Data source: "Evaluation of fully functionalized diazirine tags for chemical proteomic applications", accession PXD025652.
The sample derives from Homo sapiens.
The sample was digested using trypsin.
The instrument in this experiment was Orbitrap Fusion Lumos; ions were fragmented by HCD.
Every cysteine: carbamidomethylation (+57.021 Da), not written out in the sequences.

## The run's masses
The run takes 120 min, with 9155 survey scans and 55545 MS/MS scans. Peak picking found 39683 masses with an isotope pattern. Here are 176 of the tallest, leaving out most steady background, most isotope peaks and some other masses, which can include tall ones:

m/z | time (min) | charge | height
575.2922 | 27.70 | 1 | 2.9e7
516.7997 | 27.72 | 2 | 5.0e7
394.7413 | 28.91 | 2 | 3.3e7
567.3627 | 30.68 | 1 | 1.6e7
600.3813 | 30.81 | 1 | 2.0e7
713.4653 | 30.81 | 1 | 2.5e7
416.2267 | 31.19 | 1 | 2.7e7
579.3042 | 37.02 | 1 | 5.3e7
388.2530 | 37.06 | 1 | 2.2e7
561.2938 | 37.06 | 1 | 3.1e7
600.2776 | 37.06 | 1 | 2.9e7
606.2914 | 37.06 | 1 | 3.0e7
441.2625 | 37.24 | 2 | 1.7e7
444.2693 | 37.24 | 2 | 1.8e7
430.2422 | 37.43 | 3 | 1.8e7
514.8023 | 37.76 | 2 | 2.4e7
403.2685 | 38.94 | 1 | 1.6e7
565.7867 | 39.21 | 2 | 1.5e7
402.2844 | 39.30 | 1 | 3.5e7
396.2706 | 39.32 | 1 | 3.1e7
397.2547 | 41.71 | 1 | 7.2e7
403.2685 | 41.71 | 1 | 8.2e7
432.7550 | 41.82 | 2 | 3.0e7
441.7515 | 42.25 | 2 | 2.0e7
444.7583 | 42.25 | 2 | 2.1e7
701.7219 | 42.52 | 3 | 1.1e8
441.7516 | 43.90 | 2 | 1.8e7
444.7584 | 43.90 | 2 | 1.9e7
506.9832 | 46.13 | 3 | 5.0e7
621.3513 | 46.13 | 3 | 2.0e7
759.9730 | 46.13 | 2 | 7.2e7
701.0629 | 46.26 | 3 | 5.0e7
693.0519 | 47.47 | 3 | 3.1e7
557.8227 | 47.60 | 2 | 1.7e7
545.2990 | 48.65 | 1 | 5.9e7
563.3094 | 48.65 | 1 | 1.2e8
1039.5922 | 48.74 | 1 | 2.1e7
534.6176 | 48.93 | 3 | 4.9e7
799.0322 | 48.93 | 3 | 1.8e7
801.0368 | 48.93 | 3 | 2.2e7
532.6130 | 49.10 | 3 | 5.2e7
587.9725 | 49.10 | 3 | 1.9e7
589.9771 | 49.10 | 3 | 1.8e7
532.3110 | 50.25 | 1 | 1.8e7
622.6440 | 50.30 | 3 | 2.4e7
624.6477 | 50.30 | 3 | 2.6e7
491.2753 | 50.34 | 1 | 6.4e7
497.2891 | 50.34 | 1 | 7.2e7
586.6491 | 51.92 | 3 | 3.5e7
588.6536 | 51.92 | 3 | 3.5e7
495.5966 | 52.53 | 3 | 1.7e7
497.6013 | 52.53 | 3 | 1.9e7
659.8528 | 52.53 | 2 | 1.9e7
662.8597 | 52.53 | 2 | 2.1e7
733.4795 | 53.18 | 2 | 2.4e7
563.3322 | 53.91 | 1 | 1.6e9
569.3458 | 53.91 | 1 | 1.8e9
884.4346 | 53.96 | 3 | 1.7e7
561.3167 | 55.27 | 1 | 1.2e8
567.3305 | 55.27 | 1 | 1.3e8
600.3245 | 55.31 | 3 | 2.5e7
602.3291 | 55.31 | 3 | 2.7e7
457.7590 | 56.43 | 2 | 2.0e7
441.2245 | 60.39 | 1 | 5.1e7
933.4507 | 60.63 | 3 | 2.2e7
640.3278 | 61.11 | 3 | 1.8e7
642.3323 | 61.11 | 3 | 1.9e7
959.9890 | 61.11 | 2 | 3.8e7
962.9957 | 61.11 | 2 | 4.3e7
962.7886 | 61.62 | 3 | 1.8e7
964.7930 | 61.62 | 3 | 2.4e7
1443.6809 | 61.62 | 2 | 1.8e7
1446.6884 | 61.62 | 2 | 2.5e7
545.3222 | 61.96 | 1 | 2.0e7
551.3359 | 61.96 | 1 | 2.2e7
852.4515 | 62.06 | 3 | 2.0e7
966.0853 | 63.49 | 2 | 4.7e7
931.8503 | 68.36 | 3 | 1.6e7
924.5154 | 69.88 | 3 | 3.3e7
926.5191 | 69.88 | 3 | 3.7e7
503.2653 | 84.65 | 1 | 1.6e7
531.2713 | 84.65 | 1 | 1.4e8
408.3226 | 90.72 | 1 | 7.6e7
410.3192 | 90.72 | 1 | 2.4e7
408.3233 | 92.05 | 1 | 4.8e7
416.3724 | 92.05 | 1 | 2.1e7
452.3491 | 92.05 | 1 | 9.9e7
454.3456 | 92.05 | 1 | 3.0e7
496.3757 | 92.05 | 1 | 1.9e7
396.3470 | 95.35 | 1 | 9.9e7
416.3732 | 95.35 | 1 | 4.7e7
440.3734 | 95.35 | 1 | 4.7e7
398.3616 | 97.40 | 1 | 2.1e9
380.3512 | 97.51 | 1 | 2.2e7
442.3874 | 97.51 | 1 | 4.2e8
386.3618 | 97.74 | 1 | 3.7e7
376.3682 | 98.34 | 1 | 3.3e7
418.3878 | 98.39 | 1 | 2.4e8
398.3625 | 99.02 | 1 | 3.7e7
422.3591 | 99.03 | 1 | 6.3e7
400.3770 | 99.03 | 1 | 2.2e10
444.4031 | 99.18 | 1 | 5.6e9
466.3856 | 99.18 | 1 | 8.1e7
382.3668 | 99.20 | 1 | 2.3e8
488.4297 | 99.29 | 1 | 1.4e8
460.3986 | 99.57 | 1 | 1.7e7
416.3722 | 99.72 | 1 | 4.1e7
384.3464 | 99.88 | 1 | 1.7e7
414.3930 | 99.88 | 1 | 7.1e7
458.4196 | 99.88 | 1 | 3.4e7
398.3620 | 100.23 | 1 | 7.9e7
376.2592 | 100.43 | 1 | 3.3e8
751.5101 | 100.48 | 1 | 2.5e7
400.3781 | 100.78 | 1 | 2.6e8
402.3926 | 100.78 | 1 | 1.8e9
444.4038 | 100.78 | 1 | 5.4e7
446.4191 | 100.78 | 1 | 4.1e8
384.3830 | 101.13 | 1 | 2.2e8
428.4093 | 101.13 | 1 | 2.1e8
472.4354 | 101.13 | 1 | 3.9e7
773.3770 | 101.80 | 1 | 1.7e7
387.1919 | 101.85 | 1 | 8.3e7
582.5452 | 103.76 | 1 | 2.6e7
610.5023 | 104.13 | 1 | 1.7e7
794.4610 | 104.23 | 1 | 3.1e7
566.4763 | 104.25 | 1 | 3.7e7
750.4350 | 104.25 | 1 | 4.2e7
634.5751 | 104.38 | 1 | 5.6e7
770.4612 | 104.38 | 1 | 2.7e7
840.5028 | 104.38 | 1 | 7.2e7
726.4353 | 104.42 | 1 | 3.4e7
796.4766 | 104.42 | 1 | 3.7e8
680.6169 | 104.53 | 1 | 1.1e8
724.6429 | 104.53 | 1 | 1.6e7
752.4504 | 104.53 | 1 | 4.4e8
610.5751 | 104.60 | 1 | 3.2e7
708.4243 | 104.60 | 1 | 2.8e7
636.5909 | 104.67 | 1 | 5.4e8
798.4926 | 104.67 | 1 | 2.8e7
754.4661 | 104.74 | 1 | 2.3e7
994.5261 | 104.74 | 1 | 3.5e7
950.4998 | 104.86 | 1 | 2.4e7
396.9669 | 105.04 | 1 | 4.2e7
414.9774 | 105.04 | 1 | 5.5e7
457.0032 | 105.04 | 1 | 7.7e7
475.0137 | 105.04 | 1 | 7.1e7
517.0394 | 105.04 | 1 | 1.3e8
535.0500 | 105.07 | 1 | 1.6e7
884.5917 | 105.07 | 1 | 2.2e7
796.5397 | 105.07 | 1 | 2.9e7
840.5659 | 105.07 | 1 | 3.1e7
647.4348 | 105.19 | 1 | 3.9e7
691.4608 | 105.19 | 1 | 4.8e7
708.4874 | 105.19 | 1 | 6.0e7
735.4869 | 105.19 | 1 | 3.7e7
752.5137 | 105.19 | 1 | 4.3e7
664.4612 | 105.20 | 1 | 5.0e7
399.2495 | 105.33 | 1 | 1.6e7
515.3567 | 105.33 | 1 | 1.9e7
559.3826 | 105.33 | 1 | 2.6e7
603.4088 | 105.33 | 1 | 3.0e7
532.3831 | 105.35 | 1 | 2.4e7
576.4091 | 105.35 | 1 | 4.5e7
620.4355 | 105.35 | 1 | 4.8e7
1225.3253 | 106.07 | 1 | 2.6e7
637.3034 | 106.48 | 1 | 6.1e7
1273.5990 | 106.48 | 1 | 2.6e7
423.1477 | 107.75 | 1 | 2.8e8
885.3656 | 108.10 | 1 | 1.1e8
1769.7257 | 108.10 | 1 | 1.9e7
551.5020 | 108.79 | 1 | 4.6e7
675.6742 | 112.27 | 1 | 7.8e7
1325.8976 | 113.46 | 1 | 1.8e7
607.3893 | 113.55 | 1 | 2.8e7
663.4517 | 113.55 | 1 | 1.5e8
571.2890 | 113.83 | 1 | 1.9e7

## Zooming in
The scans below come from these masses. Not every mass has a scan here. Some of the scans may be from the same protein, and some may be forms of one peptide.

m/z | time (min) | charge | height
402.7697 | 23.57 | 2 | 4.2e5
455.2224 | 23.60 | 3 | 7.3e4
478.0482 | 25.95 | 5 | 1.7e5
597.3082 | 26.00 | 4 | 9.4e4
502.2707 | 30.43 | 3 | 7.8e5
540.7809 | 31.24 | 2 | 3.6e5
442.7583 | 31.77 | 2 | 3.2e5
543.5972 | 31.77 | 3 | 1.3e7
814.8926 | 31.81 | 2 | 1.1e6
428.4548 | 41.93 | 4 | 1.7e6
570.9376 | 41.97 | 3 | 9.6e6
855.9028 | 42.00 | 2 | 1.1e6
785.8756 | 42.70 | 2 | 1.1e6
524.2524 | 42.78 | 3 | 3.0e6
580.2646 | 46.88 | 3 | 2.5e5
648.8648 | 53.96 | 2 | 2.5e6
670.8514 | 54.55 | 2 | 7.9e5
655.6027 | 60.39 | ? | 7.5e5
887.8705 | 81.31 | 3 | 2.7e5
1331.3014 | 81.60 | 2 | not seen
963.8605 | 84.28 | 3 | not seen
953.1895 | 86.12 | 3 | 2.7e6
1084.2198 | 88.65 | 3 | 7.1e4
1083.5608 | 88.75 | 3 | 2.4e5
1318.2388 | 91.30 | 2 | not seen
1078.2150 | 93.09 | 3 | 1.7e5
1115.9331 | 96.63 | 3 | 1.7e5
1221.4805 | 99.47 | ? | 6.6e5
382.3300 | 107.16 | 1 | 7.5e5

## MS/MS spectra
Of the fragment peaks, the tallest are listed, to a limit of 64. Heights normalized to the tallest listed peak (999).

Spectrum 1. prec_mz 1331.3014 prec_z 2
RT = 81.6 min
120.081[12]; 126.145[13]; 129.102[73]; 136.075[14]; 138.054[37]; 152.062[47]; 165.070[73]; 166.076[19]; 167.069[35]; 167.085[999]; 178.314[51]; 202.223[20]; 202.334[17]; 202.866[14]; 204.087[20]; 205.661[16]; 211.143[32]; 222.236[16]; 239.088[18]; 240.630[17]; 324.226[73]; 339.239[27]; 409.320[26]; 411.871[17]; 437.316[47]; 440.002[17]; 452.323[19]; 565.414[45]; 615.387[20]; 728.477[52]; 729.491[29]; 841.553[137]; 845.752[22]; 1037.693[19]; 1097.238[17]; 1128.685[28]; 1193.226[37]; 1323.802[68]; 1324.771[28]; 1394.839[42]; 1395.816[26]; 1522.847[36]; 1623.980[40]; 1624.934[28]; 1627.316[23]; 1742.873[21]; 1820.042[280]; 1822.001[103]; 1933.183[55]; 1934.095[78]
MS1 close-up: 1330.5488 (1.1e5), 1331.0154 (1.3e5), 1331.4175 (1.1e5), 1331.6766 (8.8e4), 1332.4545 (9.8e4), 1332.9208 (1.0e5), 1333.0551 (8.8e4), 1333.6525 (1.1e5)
Best match: LYKPLILPVTQAPIFISFFIALR as its M+1 isotope
Chance of being right: 90%
Source protein: Mitochondrial inner membrane protein OXA1L (OXA1L, Q15070)
Explained peaks: 120.081 -> Imm-F | 136.075 -> Imm-Y | 339.239 -> int(KPL) | 437.316 -> int(PLIL) | 452.323 -> int(KPLI) | 615.387 -> b(5) | 728.477 -> b(6) | 841.553 -> b(7) | 1037.693 -> b(9) | 1128.685 -> y(20) 2+ | 1323.802 -> y(11) | 1394.839 -> y(12) | 1820.042 -> y(16)

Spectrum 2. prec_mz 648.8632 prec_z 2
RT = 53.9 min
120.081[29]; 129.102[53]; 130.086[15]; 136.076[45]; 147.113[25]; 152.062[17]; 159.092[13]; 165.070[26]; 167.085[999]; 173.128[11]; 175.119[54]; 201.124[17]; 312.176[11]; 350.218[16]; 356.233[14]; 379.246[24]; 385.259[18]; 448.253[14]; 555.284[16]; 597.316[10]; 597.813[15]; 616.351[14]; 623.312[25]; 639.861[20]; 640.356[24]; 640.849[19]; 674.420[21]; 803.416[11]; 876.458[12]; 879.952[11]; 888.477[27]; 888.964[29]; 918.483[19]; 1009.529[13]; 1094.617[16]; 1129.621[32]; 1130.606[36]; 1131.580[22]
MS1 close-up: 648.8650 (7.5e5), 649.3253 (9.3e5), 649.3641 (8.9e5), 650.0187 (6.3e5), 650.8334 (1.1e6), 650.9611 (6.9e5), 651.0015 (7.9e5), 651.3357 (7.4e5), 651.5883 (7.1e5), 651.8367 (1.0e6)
Best match: HKLAAMQTQLR
Chance of being right: 65%
Close rivals: another sequence or form (35%)
Source protein: Rab-interacting lysosomal protein (RILP, Q96NA2), if the peptide is right
Explained peaks: 175.119 -> y(1) | 379.246 -> b(3) | 639.861 -> prec-H2O 2+ | 640.356 -> prec-NH3 2+ | 918.483 -> y(8) | 1009.529 -> b(9)

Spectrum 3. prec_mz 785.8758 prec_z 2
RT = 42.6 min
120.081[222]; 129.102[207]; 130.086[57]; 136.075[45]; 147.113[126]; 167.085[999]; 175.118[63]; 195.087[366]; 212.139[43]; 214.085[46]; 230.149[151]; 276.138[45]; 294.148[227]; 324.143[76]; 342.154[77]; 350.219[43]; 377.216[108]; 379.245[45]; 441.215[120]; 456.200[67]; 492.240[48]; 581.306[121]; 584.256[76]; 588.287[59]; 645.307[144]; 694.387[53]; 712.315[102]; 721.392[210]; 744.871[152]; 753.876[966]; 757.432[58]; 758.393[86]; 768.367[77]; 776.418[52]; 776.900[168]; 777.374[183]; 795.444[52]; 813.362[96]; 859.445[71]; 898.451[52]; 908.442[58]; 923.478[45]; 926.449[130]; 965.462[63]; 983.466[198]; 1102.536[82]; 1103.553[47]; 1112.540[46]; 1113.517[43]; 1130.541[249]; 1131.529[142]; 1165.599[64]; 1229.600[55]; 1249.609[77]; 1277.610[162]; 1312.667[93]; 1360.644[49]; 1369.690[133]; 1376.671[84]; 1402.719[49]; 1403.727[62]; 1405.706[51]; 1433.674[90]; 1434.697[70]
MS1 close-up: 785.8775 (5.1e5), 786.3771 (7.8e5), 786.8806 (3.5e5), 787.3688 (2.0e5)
Best match: HGFNQQTLGFFM(ox)K
Chance of being right: 99%
Source protein: CAAX prenyl protease 1 homolog (ZMPSTE24, O75844)
Explained peaks: 120.081 -> Imm-F | 129.102 -> y(1)-H2O | 130.086 -> y(1)-NH3 | 147.113 -> y(1) | 195.087 -> b(2) | 230.149 -> y(2)-CH4SO | 276.138 -> y(2)-H2O | 294.148 -> y(2) | 324.143 -> b(3)-H2O | 342.154 -> b(3) | 377.216 -> y(3)-CH4SO | 441.215 -> y(3) | 456.200 -> b(4) | 492.240 -> b(9) 2+ | 581.306 -> y(5)-CH4SO | 584.256 -> b(5) | 588.287 -> y(4) | 645.307 -> y(5) | 712.315 -> b(6) | 753.876 -> prec-CH4SO 2+ | 758.393 -> y(6) | 777.374 -> prec-NH3 2+ | 795.444 -> y(7)-CH4SO | 813.362 -> b(7) | 859.445 -> y(7) | 898.451 -> a(8) | 908.442 -> b(8)-H2O | 926.449 -> b(8) | 965.462 -> b(9)-H2O | 983.466 -> b(9) | 1112.540 -> b(10)-H2O | 1113.517 -> b(10)-NH3 | 1130.541 -> b(10) | 1165.599 -> y(10)-CH4SO | 1229.600 -> y(10) | 1249.609 -> a(11) | 1277.610 -> b(11) | 1312.667 -> y(11)-CH4SO | 1360.644 -> b(12)-CH4SO | 1369.690 -> y(12)-CH4SO | 1376.671 -> y(11) | 1433.674 -> y(12)

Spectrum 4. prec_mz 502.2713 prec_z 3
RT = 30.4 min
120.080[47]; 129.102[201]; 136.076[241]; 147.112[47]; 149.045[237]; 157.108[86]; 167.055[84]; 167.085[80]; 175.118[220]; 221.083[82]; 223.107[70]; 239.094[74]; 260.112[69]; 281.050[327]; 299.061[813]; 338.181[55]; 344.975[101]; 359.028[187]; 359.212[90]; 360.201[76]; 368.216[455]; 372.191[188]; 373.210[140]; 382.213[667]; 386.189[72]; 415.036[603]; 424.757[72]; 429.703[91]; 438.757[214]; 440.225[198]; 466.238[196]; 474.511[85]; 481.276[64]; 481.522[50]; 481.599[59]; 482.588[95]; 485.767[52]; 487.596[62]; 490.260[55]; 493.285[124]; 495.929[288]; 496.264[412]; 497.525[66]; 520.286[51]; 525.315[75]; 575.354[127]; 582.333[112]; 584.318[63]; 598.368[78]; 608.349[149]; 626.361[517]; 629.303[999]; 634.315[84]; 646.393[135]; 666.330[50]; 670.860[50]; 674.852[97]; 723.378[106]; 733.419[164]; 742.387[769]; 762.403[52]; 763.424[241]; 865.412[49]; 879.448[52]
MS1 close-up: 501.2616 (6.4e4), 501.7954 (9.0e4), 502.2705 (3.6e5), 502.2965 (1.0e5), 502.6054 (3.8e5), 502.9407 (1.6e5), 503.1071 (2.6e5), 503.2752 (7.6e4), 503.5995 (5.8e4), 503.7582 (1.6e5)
Best match: RPITGTHLYQYR
Chance of being right: 99%
Source protein: StAR-related lipid transfer protein 7, mitochondrial (STARD7, Q9NQZ5)
Explained peaks: 136.076 -> Imm-Y | 157.108 -> y(1)-H2O | 175.118 -> y(1) | 338.181 -> y(2) | 373.210 -> b(7)-H2O 2+ | 382.213 -> b(7) 2+ | 438.757 -> b(8) 2+ | 440.225 -> y(6) 2+ | 466.238 -> y(3) | 496.264 -> prec-H2O 3+ | 520.286 -> b(9) 2+ | 525.315 -> b(5) | 584.318 -> b(10) 2+ | 598.368 -> a(6) | 608.349 -> b(6)-H2O | 626.361 -> b(6) | 629.303 -> y(4) | 666.330 -> y(11)-NH3 2+ | 674.852 -> y(11) 2+ | 742.387 -> y(5) | 763.424 -> b(7) | 879.448 -> y(6)

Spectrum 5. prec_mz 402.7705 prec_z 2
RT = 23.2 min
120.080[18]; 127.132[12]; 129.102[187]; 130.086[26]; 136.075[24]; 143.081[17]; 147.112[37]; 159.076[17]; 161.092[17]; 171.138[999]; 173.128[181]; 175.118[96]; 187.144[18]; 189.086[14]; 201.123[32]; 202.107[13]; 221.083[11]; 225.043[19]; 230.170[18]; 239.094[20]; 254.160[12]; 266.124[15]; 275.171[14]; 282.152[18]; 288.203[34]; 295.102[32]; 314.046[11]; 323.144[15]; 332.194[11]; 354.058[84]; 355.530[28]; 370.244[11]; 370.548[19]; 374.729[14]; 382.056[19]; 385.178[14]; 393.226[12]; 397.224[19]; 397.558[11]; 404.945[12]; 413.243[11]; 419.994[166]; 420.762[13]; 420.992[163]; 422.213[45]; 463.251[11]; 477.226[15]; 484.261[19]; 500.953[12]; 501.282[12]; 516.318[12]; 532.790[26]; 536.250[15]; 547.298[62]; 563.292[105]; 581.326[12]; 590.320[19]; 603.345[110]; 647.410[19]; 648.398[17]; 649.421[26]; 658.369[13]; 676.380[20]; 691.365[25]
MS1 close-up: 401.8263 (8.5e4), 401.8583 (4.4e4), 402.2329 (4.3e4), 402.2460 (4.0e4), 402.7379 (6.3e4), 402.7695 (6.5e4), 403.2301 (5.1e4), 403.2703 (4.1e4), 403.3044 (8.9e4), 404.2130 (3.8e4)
Best match: KVIAVFK
Chance of being right: 60%
Close rivals: another sequence or form (40%)
Source protein: Midasin (MDN1, Q9NU22), if the peptide is right
Explained peaks: 120.080 -> Imm-F | 129.102 -> y(1)-H2O | 130.086 -> y(1)-NH3 | 147.112 -> y(1)

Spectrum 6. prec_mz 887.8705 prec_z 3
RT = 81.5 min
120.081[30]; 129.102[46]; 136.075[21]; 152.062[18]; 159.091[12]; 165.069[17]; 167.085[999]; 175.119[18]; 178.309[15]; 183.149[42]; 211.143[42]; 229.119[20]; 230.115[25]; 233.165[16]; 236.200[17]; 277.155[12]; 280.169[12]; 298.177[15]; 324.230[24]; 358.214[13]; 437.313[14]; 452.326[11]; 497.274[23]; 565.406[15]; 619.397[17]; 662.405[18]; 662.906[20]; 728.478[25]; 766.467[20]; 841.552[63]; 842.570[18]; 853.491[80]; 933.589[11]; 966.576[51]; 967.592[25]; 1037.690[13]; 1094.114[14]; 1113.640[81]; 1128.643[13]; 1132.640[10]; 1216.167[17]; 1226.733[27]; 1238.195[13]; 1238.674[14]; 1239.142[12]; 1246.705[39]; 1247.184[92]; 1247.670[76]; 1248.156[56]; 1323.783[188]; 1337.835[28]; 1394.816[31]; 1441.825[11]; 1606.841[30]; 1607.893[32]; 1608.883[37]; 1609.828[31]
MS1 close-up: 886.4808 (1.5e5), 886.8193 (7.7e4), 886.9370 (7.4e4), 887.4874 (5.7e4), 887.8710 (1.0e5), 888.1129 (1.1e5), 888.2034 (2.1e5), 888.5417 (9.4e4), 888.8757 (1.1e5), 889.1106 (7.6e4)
Best match: LYKPLILPVTQAPIFISFFIALR as its M+1 isotope
Chance of being right: 99%
Source protein: Mitochondrial inner membrane protein OXA1L (OXA1L, Q15070)
Explained peaks: 120.081 -> Imm-F | 136.075 -> Imm-Y | 175.119 -> y(1) | 277.155 -> b(2) | 280.169 -> int(PVT-H2O) | 298.177 -> int(PVT) | 324.230 -> int(PLI) | 358.214 -> int(PIF) | 437.313 -> int(PLIL) | 452.326 -> int(KPLI) | 497.274 -> int(PVTQA) | 619.397 -> y(5) | 662.405 -> y(11) 2+ | 662.906 -> y(11) 2+ 13C | 728.478 -> b(6) | 766.467 -> y(6) | 841.552 -> b(7) | 853.491 -> y(7) | 966.576 -> y(8) | 1037.690 -> b(9) | 1113.640 -> y(9) | 1226.733 -> y(10) | 1323.783 -> y(11) | 1337.835 -> b(12) | 1394.816 -> y(12)

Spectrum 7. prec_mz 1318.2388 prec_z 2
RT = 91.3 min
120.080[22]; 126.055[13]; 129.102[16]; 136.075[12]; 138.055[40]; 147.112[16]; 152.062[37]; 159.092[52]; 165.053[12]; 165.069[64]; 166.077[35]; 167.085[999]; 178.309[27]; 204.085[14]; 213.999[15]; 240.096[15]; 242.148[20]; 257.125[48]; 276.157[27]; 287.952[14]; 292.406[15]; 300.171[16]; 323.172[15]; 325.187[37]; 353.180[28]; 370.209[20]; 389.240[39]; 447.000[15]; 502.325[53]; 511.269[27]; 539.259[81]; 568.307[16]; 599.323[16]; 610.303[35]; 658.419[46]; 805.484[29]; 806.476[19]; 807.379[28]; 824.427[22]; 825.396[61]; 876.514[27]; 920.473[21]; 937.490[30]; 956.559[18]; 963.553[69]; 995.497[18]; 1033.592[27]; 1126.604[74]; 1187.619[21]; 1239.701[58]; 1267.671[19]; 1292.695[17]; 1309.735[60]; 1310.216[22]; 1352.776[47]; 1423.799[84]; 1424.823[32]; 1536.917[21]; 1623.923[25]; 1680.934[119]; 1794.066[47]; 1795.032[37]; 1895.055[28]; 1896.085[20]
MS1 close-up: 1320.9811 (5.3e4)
Best match: QGALWANTLGSLALLYSAFGVIIEK
Chance of being right: 90%
Source protein: Mitochondrial import inner membrane translocase subunit Tim23 (TIMM23, O14925) (or a close relative)
Explained peaks: 120.080 -> Imm-F | 129.102 -> y(1)-H2O | 136.075 -> Imm-Y | 147.112 -> y(1) | 159.092 -> Imm-W | 240.096 -> b(3)-NH3 | 242.148 -> int(GAL) | 257.125 -> b(3) | 276.157 -> y(2) | 300.171 -> int(LW) | 353.180 -> b(4)-NH3 | 370.209 -> b(4) | 389.240 -> y(3) | 502.325 -> y(4) | 539.259 -> b(5)-NH3 | 610.303 -> b(6)-NH3 | 658.419 -> y(6) | 805.484 -> y(7) | 825.396 -> b(8)-NH3 | 876.514 -> y(8) | 937.490 -> b(9)-H2O | 963.553 -> y(9) | 995.497 -> b(10)-NH3 | 1126.604 -> y(10) | 1239.701 -> y(11) | 1309.735 -> prec-NH3 2+ | 1352.776 -> y(12) | 1423.799 -> y(13) | 1536.917 -> y(14) | 1623.923 -> y(15) | 1680.934 -> y(16) | 1794.066 -> y(17) | 1895.055 -> y(18)

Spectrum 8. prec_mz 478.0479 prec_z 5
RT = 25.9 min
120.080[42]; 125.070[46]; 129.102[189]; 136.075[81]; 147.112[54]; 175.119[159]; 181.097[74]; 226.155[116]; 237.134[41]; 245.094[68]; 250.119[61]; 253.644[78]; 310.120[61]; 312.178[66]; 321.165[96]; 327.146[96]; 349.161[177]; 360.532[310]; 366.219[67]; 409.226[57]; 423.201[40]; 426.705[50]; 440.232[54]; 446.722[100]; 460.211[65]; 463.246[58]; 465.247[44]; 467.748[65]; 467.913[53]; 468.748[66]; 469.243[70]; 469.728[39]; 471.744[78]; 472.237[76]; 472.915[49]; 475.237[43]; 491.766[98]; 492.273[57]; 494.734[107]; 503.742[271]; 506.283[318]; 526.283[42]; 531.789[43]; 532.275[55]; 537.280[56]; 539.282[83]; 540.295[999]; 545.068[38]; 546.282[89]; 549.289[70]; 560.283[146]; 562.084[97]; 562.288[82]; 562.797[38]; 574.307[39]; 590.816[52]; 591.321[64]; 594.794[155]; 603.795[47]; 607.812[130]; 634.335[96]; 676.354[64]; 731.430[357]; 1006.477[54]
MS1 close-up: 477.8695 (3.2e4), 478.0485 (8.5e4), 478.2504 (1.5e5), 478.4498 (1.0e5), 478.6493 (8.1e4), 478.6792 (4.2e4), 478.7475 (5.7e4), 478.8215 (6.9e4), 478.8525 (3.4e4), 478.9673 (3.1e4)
Best match: M(ox)PGGPKPGGGPGLSTPGGHPKPPHR
Chance of being right: 98%
Source protein: Splicing factor, proline- and glutamine-rich (SFPQ, P23246)
Explained peaks: 175.119 -> y(1) | 181.097 -> b(2)-CH4SO | 226.155 -> int(PK) | 245.094 -> b(2) | 253.644 -> y(4) 2+ | 312.178 -> y(2) | 349.161 -> int(PGGH) | 360.532 -> y(10) 3+ | 366.219 -> y(6) 2+ | 409.226 -> y(3) | 423.201 -> int(PGGGPG) | 426.705 -> b(10) 2+ | 465.247 -> prec-CH4SO 5+ | 475.237 -> b(11) 2+ | 491.766 -> y(9) 2+ | 494.734 -> b(12)-H2O 2+ | 503.742 -> b(12) 2+ | 506.283 -> y(4) | 531.789 -> y(10)-NH3 2+ | 540.295 -> y(10) 2+ | 560.283 -> b(13) 2+ | 574.307 -> int(PGGHPK) | 590.816 -> y(11) 2+ | 591.321 -> y(11) 2+ 13C | 594.794 -> b(14)-H2O 2+ | 603.795 -> b(14) 2+ | 634.335 -> y(12) 2+ | 731.430 -> y(6) | 1006.477 -> b(12)

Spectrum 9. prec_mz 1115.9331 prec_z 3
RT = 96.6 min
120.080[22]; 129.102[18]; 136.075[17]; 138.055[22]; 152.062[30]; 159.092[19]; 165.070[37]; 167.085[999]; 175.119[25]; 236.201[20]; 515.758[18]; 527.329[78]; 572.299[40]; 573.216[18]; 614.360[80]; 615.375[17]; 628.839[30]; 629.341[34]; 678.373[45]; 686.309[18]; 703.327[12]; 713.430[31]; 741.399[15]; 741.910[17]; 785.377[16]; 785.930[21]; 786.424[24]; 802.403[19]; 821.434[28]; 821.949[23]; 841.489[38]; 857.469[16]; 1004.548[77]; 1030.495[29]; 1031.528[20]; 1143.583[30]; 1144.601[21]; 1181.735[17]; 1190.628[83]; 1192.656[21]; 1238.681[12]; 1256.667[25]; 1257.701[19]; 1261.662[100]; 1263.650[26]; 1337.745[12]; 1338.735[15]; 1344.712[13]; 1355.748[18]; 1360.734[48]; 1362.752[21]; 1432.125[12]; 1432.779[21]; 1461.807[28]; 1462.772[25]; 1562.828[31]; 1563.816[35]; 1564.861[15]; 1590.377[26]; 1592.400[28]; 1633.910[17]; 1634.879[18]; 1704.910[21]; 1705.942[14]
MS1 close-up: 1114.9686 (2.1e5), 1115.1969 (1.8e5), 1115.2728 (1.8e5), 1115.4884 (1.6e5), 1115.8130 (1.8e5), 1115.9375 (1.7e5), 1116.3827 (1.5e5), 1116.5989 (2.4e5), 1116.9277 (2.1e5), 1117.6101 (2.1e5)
Best match: QM(ox)GWALVDLLLVSGAAAATTVAWYQVSPLAAR
Chance of being right: 90%
Source protein: Translocator protein (TSPO, P30536)
Explained peaks: 136.075 -> Imm-Y | 159.092 -> Imm-W | 175.119 -> y(1) | 527.329 -> y(5) | 573.216 -> b(5)-NH3 | 614.360 -> y(6) | 703.327 -> b(6) | 713.430 -> y(7) | 841.489 -> y(8) | 1004.548 -> y(9) | 1030.495 -> b(9) | 1143.583 -> b(10) | 1190.628 -> y(10) | 1256.667 -> b(11) | 1261.662 -> y(11) | 1355.748 -> b(12) | 1360.734 -> y(12) | 1562.828 -> y(14) | 1704.910 -> y(16)

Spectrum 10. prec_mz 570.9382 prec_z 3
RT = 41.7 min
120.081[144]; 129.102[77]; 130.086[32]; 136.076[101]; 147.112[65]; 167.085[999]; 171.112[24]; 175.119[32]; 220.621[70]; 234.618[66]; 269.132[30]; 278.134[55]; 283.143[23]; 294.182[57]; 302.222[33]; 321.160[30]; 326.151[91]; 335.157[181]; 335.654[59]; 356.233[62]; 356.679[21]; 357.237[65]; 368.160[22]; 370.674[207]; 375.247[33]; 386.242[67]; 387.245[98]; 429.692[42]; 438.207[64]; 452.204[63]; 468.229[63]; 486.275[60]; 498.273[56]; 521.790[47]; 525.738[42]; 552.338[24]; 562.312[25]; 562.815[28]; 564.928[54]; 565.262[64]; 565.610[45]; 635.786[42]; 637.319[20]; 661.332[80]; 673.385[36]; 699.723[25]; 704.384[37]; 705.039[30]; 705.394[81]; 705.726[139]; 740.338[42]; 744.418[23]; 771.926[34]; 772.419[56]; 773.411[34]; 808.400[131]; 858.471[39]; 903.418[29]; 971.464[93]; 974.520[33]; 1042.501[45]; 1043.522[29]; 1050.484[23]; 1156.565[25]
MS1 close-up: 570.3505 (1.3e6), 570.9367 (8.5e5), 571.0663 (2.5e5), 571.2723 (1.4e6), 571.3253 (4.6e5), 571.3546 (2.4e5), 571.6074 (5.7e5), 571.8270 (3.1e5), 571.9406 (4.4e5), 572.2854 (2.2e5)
Best match: RSSHSNAYFYGFFK
Chance of being right: 99%
Source protein: CAAX prenyl protease 1 homolog (ZMPSTE24, O75844)
Explained peaks: 120.081 -> Imm-F | 129.102 -> y(1)-H2O | 130.086 -> y(1)-NH3 | 136.076 -> Imm-Y | 147.112 -> y(1) | 234.618 -> b(4) 2+ | 269.132 -> b(5)-H2O 2+ | 278.134 -> b(5) 2+ | 294.182 -> y(2) | 326.151 -> b(6)-H2O 2+ | 335.157 -> b(6) 2+ | 368.160 -> int(FYG) | 370.674 -> b(7) 2+ | 452.204 -> b(8) 2+ | 468.229 -> b(4) | 498.273 -> y(4) | 525.738 -> b(9) 2+ | 564.928 -> prec-H2O 3+ | 565.262 -> prec-NH3 3+ | 635.786 -> b(11) 2+ | 661.332 -> y(5) | 740.338 -> b(7) | 808.400 -> y(6) | 971.464 -> y(7) | 1042.501 -> y(8) | 1050.484 -> b(9)

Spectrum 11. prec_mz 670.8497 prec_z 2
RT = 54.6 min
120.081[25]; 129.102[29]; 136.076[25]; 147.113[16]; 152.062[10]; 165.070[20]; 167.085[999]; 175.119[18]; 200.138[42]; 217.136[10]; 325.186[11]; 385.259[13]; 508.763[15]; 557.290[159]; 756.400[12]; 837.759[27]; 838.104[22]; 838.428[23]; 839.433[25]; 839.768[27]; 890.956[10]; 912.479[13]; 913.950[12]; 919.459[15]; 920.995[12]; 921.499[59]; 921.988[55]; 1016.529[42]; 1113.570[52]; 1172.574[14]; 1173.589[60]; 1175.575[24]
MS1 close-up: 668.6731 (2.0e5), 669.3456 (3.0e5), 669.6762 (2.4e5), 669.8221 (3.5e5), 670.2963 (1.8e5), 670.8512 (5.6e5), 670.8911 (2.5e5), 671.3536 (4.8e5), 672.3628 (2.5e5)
Best match: NLPPYVAYFTR
Chance of being right: 99%
Source protein: Protein C-mannosyl-transferase DPY19L3 (DPY19L3, Q6ZPD9)
Explained peaks: 120.081 -> Imm-F | 136.076 -> Imm-Y | 175.119 -> y(1) | 200.138 -> a(2) | 325.186 -> b(3) | 508.763 -> y(8) 2+ | 557.290 -> y(9) 2+ | 756.400 -> y(6) | 919.459 -> y(7) | 1113.570 -> y(9)

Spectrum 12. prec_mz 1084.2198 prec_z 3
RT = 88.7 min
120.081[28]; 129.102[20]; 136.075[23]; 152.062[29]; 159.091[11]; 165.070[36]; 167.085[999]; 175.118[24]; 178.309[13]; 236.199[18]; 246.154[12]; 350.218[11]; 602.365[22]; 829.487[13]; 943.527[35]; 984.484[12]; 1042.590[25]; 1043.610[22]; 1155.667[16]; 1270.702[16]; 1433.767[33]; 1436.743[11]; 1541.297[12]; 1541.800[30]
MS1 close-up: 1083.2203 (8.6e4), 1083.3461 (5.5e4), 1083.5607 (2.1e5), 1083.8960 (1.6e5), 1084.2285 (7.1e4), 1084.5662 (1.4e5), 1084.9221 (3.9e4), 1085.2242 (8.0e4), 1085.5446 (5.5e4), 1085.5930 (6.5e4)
Best match: YVM(ox)TFLNVLNFGDQGVYDIVNNLGSLVAR as its M+3 isotope
Chance of being right: 85%
Close rivals: another sequence or form (15%)
Source protein: Man(5)GlcNAc(2)-PP-dolichol translocation protein RFT1 (RFT1, Q96AA3)
Explained peaks: 120.081 -> Imm-F | 136.075 -> Imm-Y | 175.118 -> y(1) | 246.154 -> y(2) | 602.365 -> y(6) | 829.487 -> y(8) | 943.527 -> y(9) | 984.484 -> b(8) | 1042.590 -> y(10) | 1155.667 -> y(11) | 1270.702 -> y(12) | 1433.767 -> y(13)

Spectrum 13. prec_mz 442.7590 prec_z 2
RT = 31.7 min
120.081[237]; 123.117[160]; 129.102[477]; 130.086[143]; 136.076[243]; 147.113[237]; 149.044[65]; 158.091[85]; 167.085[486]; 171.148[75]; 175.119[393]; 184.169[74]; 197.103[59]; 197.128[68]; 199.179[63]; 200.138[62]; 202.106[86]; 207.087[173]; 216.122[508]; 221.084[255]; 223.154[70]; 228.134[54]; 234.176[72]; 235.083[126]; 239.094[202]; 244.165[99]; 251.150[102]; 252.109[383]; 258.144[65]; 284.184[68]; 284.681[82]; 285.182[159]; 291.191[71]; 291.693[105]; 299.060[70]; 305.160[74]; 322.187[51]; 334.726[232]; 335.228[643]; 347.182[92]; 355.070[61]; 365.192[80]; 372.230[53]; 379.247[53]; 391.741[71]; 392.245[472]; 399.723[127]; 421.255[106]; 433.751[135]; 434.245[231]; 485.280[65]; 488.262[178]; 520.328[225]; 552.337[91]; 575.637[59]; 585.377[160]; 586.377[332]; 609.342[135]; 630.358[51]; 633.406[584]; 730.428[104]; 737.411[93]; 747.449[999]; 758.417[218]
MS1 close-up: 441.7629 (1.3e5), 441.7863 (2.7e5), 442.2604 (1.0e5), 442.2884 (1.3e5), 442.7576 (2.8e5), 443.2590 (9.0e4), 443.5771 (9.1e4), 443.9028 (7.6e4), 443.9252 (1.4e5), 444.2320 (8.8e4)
Best match: HNLVVFR
Chance of being right: 99%
Source protein: Intraflagellar transport protein 56 (IFT56, A0AVF1)
Explained peaks: 120.081 -> Imm-F | 158.091 -> y(1)-NH3 | 175.119 -> y(1) | 235.083 -> b(2)-NH3 | 252.109 -> b(2) | 305.160 -> y(2)-NH3 | 322.187 -> y(2) | 347.182 -> b(3)-H2O | 365.192 -> b(3) | 421.255 -> y(3) | 433.751 -> prec-H2O 2+ | 434.245 -> prec-NH3 2+ | 520.328 -> y(4) | 633.406 -> y(5) | 730.428 -> y(6)-NH3 | 747.449 -> y(6)

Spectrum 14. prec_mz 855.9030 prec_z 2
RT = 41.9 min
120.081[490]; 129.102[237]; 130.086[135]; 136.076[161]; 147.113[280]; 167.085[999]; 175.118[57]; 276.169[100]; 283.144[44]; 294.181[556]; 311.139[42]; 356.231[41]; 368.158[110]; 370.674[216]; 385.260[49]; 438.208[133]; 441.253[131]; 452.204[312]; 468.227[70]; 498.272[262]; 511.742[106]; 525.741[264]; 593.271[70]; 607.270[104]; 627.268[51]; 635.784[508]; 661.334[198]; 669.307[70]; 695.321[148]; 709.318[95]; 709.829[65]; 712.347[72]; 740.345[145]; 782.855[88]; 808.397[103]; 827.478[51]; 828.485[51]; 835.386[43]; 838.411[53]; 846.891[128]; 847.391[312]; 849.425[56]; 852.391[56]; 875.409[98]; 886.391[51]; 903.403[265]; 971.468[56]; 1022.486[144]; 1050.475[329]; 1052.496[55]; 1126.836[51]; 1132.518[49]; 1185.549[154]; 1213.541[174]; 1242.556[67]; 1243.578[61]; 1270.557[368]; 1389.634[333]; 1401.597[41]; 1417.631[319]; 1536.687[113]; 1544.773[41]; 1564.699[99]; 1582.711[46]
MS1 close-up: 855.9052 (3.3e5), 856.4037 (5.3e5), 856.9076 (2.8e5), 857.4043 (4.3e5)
Same neutral mass as scan 10, at another charge and at about the same time. Recurring here: that scan's b(9) 2+, b(11) 2+, y(1), y(2), y(4), y(5), y(6) and y(7).
Best match: RSSHSNAYFYGFFK
Chance of being right: 99%
Source protein: CAAX prenyl protease 1 homolog (ZMPSTE24, O75844)
Explained peaks: 120.081 -> Imm-F | 129.102 -> y(1)-H2O | 130.086 -> y(1)-NH3 | 136.076 -> Imm-Y | 147.113 -> y(1) | 276.169 -> y(2)-H2O | 283.144 -> int(YF-CO) | 294.181 -> y(2) | 311.139 -> int(YF) | 368.158 -> int(FYG) | 370.674 -> b(7) 2+ | 441.253 -> y(3) | 452.204 -> b(8) 2+ | 468.227 -> b(4) | 498.272 -> y(4) | 525.741 -> b(9) 2+ | 607.270 -> b(10) 2+ | 627.268 -> b(11)-NH3 2+ | 635.784 -> b(11) 2+ | 661.334 -> y(5) | 669.307 -> b(6) | 709.318 -> b(12) 2+ | 712.347 -> a(7) | 740.345 -> b(7) | 782.855 -> b(13) 2+ | 808.397 -> y(6) | 846.891 -> prec-H2O 2+ | 847.391 -> prec-NH3 2+ | 875.409 -> a(8) | 886.391 -> b(8)-NH3 | 903.403 -> b(8) | 971.468 -> y(7) | 1022.486 -> a(9) | 1050.475 -> b(9) | 1185.549 -> a(10) | 1213.541 -> b(10) | 1243.578 -> y(10) | 1270.557 -> b(11) | 1389.634 -> a(12) | 1417.631 -> b(12) | 1536.687 -> y(13)-H2O | 1564.699 -> b(13)

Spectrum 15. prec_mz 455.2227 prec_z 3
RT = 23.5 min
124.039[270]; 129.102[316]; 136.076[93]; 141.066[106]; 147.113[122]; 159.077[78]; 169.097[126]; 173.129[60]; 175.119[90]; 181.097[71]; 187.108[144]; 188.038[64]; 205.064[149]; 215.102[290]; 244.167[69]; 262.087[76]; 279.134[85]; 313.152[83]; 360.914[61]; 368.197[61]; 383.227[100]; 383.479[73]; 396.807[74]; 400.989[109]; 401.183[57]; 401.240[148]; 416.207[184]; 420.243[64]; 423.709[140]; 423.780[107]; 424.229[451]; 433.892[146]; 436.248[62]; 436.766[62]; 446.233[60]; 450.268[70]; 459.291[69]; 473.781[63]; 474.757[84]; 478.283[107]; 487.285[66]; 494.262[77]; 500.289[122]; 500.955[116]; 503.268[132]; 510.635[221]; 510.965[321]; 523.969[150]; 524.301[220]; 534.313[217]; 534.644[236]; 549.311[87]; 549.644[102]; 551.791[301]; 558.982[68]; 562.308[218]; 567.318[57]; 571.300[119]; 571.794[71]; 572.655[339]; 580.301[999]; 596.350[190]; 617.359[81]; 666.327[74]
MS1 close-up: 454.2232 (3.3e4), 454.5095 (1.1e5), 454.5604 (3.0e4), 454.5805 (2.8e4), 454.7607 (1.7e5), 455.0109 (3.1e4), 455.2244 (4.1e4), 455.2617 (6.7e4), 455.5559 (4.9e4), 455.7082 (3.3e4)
Best match: GM(ox)GPGTPAGYGR(me)GR
Chance of being right: 35%
Close rivals: another sequence or form (65%)
Source protein: Splicing factor, proline- and glutamine-rich (SFPQ, P23246), if the peptide is right
Explained peaks: 136.076 -> Imm-Y | 141.066 -> b(2)-CH4SO | 175.119 -> y(1) | 205.064 -> b(2) | 262.087 -> b(3) | 313.152 -> int(GPGT) | 368.197 -> y(11) 3+ | 424.229 -> y(8) 2+ | 433.892 -> prec-CH4SO 3+ | 474.757 -> y(9) 2+ | 494.262 -> y(10)-H2O 2+ | 503.268 -> y(10) 2+ | 551.791 -> y(11) 2+ | 571.300 -> y(12)-H2O 2+ | 571.794 -> y(12)-NH3 2+ | 580.301 -> y(12) 2+

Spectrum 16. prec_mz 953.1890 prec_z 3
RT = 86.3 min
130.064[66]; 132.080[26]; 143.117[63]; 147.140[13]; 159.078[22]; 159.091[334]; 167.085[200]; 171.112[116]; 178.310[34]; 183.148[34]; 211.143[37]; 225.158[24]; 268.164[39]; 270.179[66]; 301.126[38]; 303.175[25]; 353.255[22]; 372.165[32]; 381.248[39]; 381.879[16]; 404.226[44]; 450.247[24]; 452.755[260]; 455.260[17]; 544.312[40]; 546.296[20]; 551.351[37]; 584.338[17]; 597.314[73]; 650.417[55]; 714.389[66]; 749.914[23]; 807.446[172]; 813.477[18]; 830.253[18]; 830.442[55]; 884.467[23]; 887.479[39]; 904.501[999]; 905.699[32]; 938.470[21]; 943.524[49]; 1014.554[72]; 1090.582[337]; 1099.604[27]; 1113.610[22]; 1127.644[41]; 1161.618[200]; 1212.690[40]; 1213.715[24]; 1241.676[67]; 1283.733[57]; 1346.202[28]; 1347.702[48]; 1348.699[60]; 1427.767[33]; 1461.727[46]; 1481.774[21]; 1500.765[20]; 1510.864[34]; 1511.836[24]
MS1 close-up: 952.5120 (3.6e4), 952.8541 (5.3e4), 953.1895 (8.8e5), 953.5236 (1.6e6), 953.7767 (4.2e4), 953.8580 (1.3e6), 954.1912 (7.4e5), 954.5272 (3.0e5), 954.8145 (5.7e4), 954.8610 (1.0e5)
Best match: AVVPLGLYTGQLALNWAWPPIFFGAR
Chance of being right: 99%
Source protein: Translocator protein (TSPO, P30536)
Explained peaks: 143.117 -> a(2) | 159.091 -> Imm-W | 171.112 -> b(2) | 183.148 -> int(PL-CO) | 211.143 -> int(PL) | 268.164 -> int(PLG) | 270.179 -> b(3) | 301.126 -> int(NW) | 303.175 -> y(3) | 372.165 -> int(NWA) | 381.248 -> int(PLGL) | 404.226 -> y(7) 2+ | 450.247 -> y(4) | 452.755 -> y(8) 2+ | 455.260 -> int(PPIF) | 544.312 -> int(PLGLY) | 597.314 -> y(5) | 650.417 -> b(7) | 807.446 -> y(7) | 813.477 -> b(8) | 887.479 -> y(8)-NH3 | 904.501 -> y(8) | 1090.582 -> y(9) | 1099.604 -> b(11) | 1161.618 -> y(10) | 1212.690 -> b(12) | 1283.733 -> b(13) | 1347.702 -> y(11) | 1348.699 -> y(11) 13C | 1461.727 -> y(12) | 1510.864 -> b(15)

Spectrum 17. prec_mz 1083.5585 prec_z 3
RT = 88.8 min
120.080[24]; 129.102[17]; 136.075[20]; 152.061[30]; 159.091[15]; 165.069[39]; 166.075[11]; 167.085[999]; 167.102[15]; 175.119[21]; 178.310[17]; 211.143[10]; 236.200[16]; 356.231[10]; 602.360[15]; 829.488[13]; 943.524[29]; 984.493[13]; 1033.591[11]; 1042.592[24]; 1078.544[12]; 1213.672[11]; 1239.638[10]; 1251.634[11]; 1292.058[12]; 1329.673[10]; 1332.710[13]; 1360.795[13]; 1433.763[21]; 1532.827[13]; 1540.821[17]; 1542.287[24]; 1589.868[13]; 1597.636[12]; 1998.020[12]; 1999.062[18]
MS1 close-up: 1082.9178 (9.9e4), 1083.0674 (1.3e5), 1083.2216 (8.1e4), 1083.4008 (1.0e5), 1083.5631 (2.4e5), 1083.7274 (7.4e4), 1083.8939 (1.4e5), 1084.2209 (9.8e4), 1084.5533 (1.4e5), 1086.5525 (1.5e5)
Best match: YVM(ox)TFLNVLNFGDQGVYDIVNNLGSLVAR as its M+1 isotope
Chance of being right: 75%
Close rivals: YVM(ox)TFLNVLN(deam)FGDQGVYDIVNNLGSLVAR (10%); another sequence or form (15%)
A deamidated peptide is hard to tell from a heavier isotope of the unmodified one.
Source protein: Man(5)GlcNAc(2)-PP-dolichol translocation protein RFT1 (RFT1, Q96AA3)
Explained peaks under the best match: 120.080 -> Imm-F | 136.075 -> Imm-Y | 175.119 -> y(1) | 602.360 -> y(6) | 829.488 -> y(8) | 943.524 -> y(9) | 984.493 -> b(8) | 1042.592 -> y(10) | 1433.763 -> y(13) | 1532.827 -> y(14) | 1589.868 -> y(15)

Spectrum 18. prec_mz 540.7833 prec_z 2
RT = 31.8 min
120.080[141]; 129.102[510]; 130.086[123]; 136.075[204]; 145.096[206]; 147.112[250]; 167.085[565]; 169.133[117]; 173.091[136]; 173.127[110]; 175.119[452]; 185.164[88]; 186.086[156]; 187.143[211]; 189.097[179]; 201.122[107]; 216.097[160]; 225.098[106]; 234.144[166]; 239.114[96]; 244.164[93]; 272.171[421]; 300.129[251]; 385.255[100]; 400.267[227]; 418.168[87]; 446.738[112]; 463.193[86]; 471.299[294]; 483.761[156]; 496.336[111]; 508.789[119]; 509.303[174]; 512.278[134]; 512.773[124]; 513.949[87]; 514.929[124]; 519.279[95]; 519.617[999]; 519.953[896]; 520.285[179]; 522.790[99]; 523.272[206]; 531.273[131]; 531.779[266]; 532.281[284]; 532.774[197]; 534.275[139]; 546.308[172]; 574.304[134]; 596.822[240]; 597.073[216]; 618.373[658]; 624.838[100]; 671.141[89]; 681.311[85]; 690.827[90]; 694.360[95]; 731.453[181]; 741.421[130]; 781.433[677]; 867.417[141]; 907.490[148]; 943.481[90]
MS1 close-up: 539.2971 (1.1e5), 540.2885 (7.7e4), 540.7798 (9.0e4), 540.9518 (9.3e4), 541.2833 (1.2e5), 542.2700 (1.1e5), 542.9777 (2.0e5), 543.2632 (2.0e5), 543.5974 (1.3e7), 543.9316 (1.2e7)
Best match: GGGQYFAKPR
Chance of being right: 99%
Source protein: Heterogeneous nuclear ribonucleoprotein A1 (HNRNPA1, P09651) (or a close relative)
Explained peaks: 120.080 -> Imm-F | 136.075 -> Imm-Y | 175.119 -> y(1) | 272.171 -> y(2) | 300.129 -> b(4) | 400.267 -> y(3) | 446.738 -> y(7)-NH3 2+ | 463.193 -> b(5) | 471.299 -> y(4) | 483.761 -> y(8) 2+ | 512.278 -> y(9) 2+ | 531.779 -> prec-H2O 2+ | 532.281 -> prec-H2O 2+ 13C | 618.373 -> y(5) | 781.433 -> y(6)

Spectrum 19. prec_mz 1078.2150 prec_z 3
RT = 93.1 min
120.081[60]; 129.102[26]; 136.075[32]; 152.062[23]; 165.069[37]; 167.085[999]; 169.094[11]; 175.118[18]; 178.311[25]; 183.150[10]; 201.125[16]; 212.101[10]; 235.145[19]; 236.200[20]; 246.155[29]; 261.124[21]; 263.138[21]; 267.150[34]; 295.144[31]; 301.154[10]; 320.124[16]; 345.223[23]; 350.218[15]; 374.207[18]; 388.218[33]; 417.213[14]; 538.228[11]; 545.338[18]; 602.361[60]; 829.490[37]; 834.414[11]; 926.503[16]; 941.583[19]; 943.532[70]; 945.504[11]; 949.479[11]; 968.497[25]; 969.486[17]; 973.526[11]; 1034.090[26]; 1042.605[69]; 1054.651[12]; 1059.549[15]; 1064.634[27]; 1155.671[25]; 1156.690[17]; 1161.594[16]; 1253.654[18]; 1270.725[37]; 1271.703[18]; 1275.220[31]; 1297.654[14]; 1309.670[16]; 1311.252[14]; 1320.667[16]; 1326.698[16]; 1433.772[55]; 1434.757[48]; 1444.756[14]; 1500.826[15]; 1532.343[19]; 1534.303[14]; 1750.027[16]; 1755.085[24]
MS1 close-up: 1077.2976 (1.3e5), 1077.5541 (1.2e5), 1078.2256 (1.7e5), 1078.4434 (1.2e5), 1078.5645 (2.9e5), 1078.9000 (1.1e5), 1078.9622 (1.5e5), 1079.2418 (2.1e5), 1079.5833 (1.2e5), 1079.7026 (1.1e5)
Best match: YVMTFLNVLN(deam)FGDQGVYDIVNNLGSLVAR
Chance of being right: 35%
Close rivals: YVMTFLN(deam)VLNFGDQGVYDIVNNLGSLVAR (25%); YVMTFLNVLNFGDQGVYDIVNNLGSLVAR as its M+1 isotope (20%); YVMTFLNVLNFGDQ(deam)GVYDIVNNLGSLVAR (5%)
A deamidated peptide is hard to tell from a heavier isotope of the unmodified one.
Source protein: Man(5)GlcNAc(2)-PP-dolichol translocation protein RFT1 (RFT1, Q96AA3)
Explained peaks under the best match: 120.081 -> Imm-F | 136.075 -> Imm-Y | 175.118 -> y(1) | 235.145 -> a(2) | 246.155 -> y(2) | 263.138 -> b(2) | 320.124 -> int(N(deam)FG) | 345.223 -> y(3) | 545.338 -> y(5) | 602.361 -> y(6) | 829.490 -> y(8) | 926.503 -> y(9)-NH3 | 943.532 -> y(9) | 945.504 -> y(18) 2+ | 968.497 -> b(8) | 1042.605 -> y(10) | 1155.671 -> y(11) | 1270.725 -> y(12) | 1433.772 -> y(13)

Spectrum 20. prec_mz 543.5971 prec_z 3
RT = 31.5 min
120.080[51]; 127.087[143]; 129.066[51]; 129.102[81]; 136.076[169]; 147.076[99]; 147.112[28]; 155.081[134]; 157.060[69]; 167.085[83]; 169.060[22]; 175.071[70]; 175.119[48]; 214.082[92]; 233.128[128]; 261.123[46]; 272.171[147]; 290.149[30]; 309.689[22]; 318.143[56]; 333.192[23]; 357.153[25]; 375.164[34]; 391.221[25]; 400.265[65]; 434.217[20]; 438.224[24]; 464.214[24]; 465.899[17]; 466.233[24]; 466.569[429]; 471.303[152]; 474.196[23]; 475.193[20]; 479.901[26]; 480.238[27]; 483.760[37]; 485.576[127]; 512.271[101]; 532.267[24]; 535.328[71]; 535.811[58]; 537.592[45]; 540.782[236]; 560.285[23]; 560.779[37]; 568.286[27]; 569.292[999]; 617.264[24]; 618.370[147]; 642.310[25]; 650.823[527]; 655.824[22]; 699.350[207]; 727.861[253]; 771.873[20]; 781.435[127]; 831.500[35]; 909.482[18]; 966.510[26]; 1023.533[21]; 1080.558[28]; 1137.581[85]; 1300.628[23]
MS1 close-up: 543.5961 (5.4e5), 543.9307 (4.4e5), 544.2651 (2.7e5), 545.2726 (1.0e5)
Relative to scan 18, this peptide measures about 548.22 Da heavier. Shared peaks include scan 18's y(1), y(2), y(3), y(4), y(5), y(6), y(8) 2+ and y(9) 2+.
Best match: SSGPYGGGGQYFAKPR
Chance of being right: 99%
Source protein: Heterogeneous nuclear ribonucleoprotein A1 (HNRNPA1, P09651)
Explained peaks: 120.080 -> Imm-F | 127.087 -> int(GP-CO) | 136.076 -> Imm-Y | 147.076 -> a(2) | 155.081 -> int(GP) | 157.060 -> b(2)-H2O | 175.071 -> b(2) | 175.119 -> y(1) | 214.082 -> b(3)-H2O | 233.128 -> int(PY-CO) | 261.123 -> int(PY) | 272.171 -> y(2) | 309.689 -> y(5) 2+ | 318.143 -> int(GPY) | 375.164 -> int(GPYG) | 391.221 -> y(6) 2+ | 400.265 -> y(3) | 466.569 -> y(13) 3+ | 471.303 -> y(4) | 474.196 -> b(5)-H2O | 483.760 -> y(8) 2+ | 485.576 -> y(14) 3+ | 512.271 -> y(9) 2+ | 532.267 -> y(10)-NH3 2+ | 537.592 -> prec-H2O 3+ | 540.782 -> y(10) 2+ | 560.779 -> y(11)-NH3 2+ | 569.292 -> y(11) 2+ | 618.370 -> y(5) | 642.310 -> y(12)-NH3 2+ | 650.823 -> y(12) 2+ | 699.350 -> y(13) 2+ | 727.861 -> y(14) 2+ | 781.435 -> y(6) | 966.510 -> y(8) | 1023.533 -> y(9) | 1080.558 -> y(10) | 1137.581 -> y(11)

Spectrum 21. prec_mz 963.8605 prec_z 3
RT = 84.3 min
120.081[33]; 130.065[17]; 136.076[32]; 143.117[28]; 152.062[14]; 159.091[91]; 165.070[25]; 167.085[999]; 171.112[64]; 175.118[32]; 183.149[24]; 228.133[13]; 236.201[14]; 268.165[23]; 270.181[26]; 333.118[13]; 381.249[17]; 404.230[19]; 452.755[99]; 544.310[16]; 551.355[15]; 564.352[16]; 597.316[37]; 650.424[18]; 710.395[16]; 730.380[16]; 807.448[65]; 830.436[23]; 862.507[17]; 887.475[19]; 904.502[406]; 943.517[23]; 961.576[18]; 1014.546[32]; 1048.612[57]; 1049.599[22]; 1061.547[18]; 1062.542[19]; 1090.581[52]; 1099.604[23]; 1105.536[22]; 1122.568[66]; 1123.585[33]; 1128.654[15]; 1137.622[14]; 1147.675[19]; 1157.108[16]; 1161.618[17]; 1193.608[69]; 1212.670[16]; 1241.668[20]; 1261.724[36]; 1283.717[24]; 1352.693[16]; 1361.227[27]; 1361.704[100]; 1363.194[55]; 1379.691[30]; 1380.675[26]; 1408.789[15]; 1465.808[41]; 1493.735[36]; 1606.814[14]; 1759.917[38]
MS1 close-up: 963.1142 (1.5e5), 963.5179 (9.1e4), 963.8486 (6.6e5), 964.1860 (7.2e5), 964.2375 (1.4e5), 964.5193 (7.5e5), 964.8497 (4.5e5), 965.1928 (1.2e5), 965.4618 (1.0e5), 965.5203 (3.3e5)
Relative to scan 16, this peptide measures about 32.01 Da heavier. Shared peaks include scan 16's b(3), b(7), b(11), y(5), y(7), y(7) 2+, y(8) and y(8) 2+. Moved by the same mass: that scan's y(10) to 1193.608, y(11) to 1379.691, y(12) to 1493.735.
Best match: AVVPLGLYTGQLALNWAW(diox)PPIFFGAR
Chance of being right: 85%
Close rivals: AVVPLGLYTGQLALNW(diox)AWPPIFFGAR (5%)
The peaks do not settle the modification site.
Source protein: Translocator protein (TSPO, P30536)
Explained peaks under the best match: 120.081 -> Imm-F | 136.076 -> Imm-Y | 143.117 -> a(2) | 159.091 -> Imm-W | 171.112 -> b(2) | 175.118 -> y(1) | 268.165 -> int(PLG) | 270.181 -> b(3) | 381.249 -> int(PLGL) | 404.230 -> y(7) 2+ | 452.755 -> y(8) 2+ | 544.310 -> int(PLGLY) | 597.316 -> y(5) | 650.424 -> b(7) | 710.395 -> y(6) | 807.448 -> y(7) | 887.475 -> y(8)-NH3 | 904.502 -> y(8) | 1099.604 -> b(11) | 1105.536 -> y(9)-NH3 | 1122.568 -> y(9) | 1193.608 -> y(10) | 1379.691 -> y(11) | 1493.735 -> y(12) | 1606.814 -> y(13)

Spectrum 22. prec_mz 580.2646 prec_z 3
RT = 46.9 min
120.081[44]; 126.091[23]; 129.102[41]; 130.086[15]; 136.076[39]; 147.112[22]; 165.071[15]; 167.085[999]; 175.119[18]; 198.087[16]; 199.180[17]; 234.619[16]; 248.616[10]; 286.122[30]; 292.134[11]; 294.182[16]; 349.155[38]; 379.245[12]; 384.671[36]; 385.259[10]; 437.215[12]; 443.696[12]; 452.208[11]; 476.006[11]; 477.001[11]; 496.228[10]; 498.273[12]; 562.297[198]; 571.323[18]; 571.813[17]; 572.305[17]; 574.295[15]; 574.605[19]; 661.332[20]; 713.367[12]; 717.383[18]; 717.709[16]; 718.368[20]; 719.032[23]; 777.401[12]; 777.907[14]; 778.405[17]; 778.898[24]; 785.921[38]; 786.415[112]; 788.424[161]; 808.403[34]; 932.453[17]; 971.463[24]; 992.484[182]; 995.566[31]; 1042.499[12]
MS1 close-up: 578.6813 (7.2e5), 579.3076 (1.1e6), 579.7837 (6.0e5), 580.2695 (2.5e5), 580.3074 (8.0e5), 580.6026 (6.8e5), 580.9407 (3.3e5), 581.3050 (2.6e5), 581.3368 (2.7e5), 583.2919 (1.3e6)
Best match: (fo)-RSSHSNAYFYGFFK
Chance of being right: 40%
Close rivals: another sequence or form (60%)
Source protein: CAAX prenyl protease 1 homolog (ZMPSTE24, O75844), if the peptide is right
Explained peaks: 120.081 -> Imm-F | 129.102 -> y(1)-H2O | 130.086 -> y(1)-NH3 | 136.076 -> Imm-Y | 147.112 -> y(1) | 248.616 -> b(4) 2+ | 292.134 -> b(5) 2+ | 294.182 -> y(2) | 349.155 -> b(6) 2+ | 384.671 -> b(7) 2+ | 496.228 -> b(4) | 498.273 -> y(4) | 661.332 -> y(5) | 808.403 -> y(6) | 971.463 -> y(7) | 1042.499 -> y(8)

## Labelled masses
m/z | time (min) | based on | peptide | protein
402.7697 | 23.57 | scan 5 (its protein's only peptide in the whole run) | KVIAVFK (uncertain) | MDN1, if the peptide is right (rests on one peptide)
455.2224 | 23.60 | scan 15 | GM(ox)GPGTPAGYGR(me)GR (only a guess) | SFPQ, if the peptide is right
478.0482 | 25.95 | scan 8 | M(ox)PGGPKPGGGPGLSTPGGHPKPPHR | SFPQ
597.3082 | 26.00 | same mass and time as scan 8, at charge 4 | M(ox)PGGPKPGGGPGLSTPGGHPKPPHR | SFPQ
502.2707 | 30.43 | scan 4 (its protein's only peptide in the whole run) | RPITGTHLYQYR | STARD7 (rests on one peptide)
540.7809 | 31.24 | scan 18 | GGGQYFAKPR | HNRNPA1 (or a close relative)
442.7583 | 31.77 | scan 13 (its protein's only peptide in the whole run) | HNLVVFR | IFT56 (rests on one peptide)
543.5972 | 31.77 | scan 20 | SSGPYGGGGQYFAKPR | HNRNPA1
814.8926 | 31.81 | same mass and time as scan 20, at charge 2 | SSGPYGGGGQYFAKPR | HNRNPA1
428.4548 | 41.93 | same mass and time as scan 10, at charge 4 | RSSHSNAYFYGFFK | ZMPSTE24
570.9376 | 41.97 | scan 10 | RSSHSNAYFYGFFK | ZMPSTE24
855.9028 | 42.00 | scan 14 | RSSHSNAYFYGFFK | ZMPSTE24
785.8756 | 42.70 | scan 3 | HGFNQQTLGFFM(ox)K | ZMPSTE24
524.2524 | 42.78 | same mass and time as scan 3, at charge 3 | HGFNQQTLGFFM(ox)K | ZMPSTE24
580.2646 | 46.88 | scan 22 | (fo)-RSSHSNAYFYGFFK (only a guess) | ZMPSTE24, if the peptide is right
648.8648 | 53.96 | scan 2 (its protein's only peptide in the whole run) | HKLAAMQTQLR (uncertain) | RILP, if the peptide is right (rests on one peptide)
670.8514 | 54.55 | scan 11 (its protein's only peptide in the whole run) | NLPPYVAYFTR | DPY19L3 (rests on one peptide)
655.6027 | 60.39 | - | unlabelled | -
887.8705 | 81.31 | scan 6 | LYKPLILPVTQAPIFISFFIALR as its M+1 isotope | OXA1L
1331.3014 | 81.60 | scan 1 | LYKPLILPVTQAPIFISFFIALR as its M+1 isotope | OXA1L
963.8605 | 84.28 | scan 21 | AVVPLGLYTGQLALNWAW(diox)PPIFFGAR (site uncertain) | TSPO
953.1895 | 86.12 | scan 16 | AVVPLGLYTGQLALNWAWPPIFFGAR | TSPO
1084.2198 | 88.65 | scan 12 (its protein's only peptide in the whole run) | YVM(ox)TFLNVLNFGDQGVYDIVNNLGSLVAR as its M+3 isotope | RFT1 (rests on one peptide)
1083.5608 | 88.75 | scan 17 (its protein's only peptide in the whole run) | YVM(ox)TFLNVLNFGDQGVYDIVNNLGSLVAR as its M+1 isotope (uncertain) | RFT1 (rests on one peptide)
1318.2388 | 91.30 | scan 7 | QGALWANTLGSLALLYSAFGVIIEK | TIMM23 (or a close relative)
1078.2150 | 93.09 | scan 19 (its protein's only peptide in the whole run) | YVMTFLNVLN(deam)FGDQGVYDIVNNLGSLVAR (uncertain) | RFT1 (rests on one peptide)
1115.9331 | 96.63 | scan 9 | QM(ox)GWALVDLLLVSGAAAATTVAWYQVSPLAAR | TSPO
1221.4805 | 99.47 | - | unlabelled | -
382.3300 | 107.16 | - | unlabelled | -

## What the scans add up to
- Scans 3, 10 and 14: 2 peptides of CAAX prenyl protease 1 homolog (ZMPSTE24, O75844). These scans cover residues 153-165 and 260-273 of its 475 residues. Scan 22 may belong here too.
- Scans 9, 16 and 21: 2 peptides of Translocator protein (TSPO, P30536). These scans cover residues 78-135 of its 169 residues.
- Scans 18 and 20: 2 peptides of Heterogeneous nuclear ribonucleoprotein A1 (HNRNPA1, P09651). These scans cover residues 337-352 of its 372 residues. 1 of the peptides could also come from a close relative.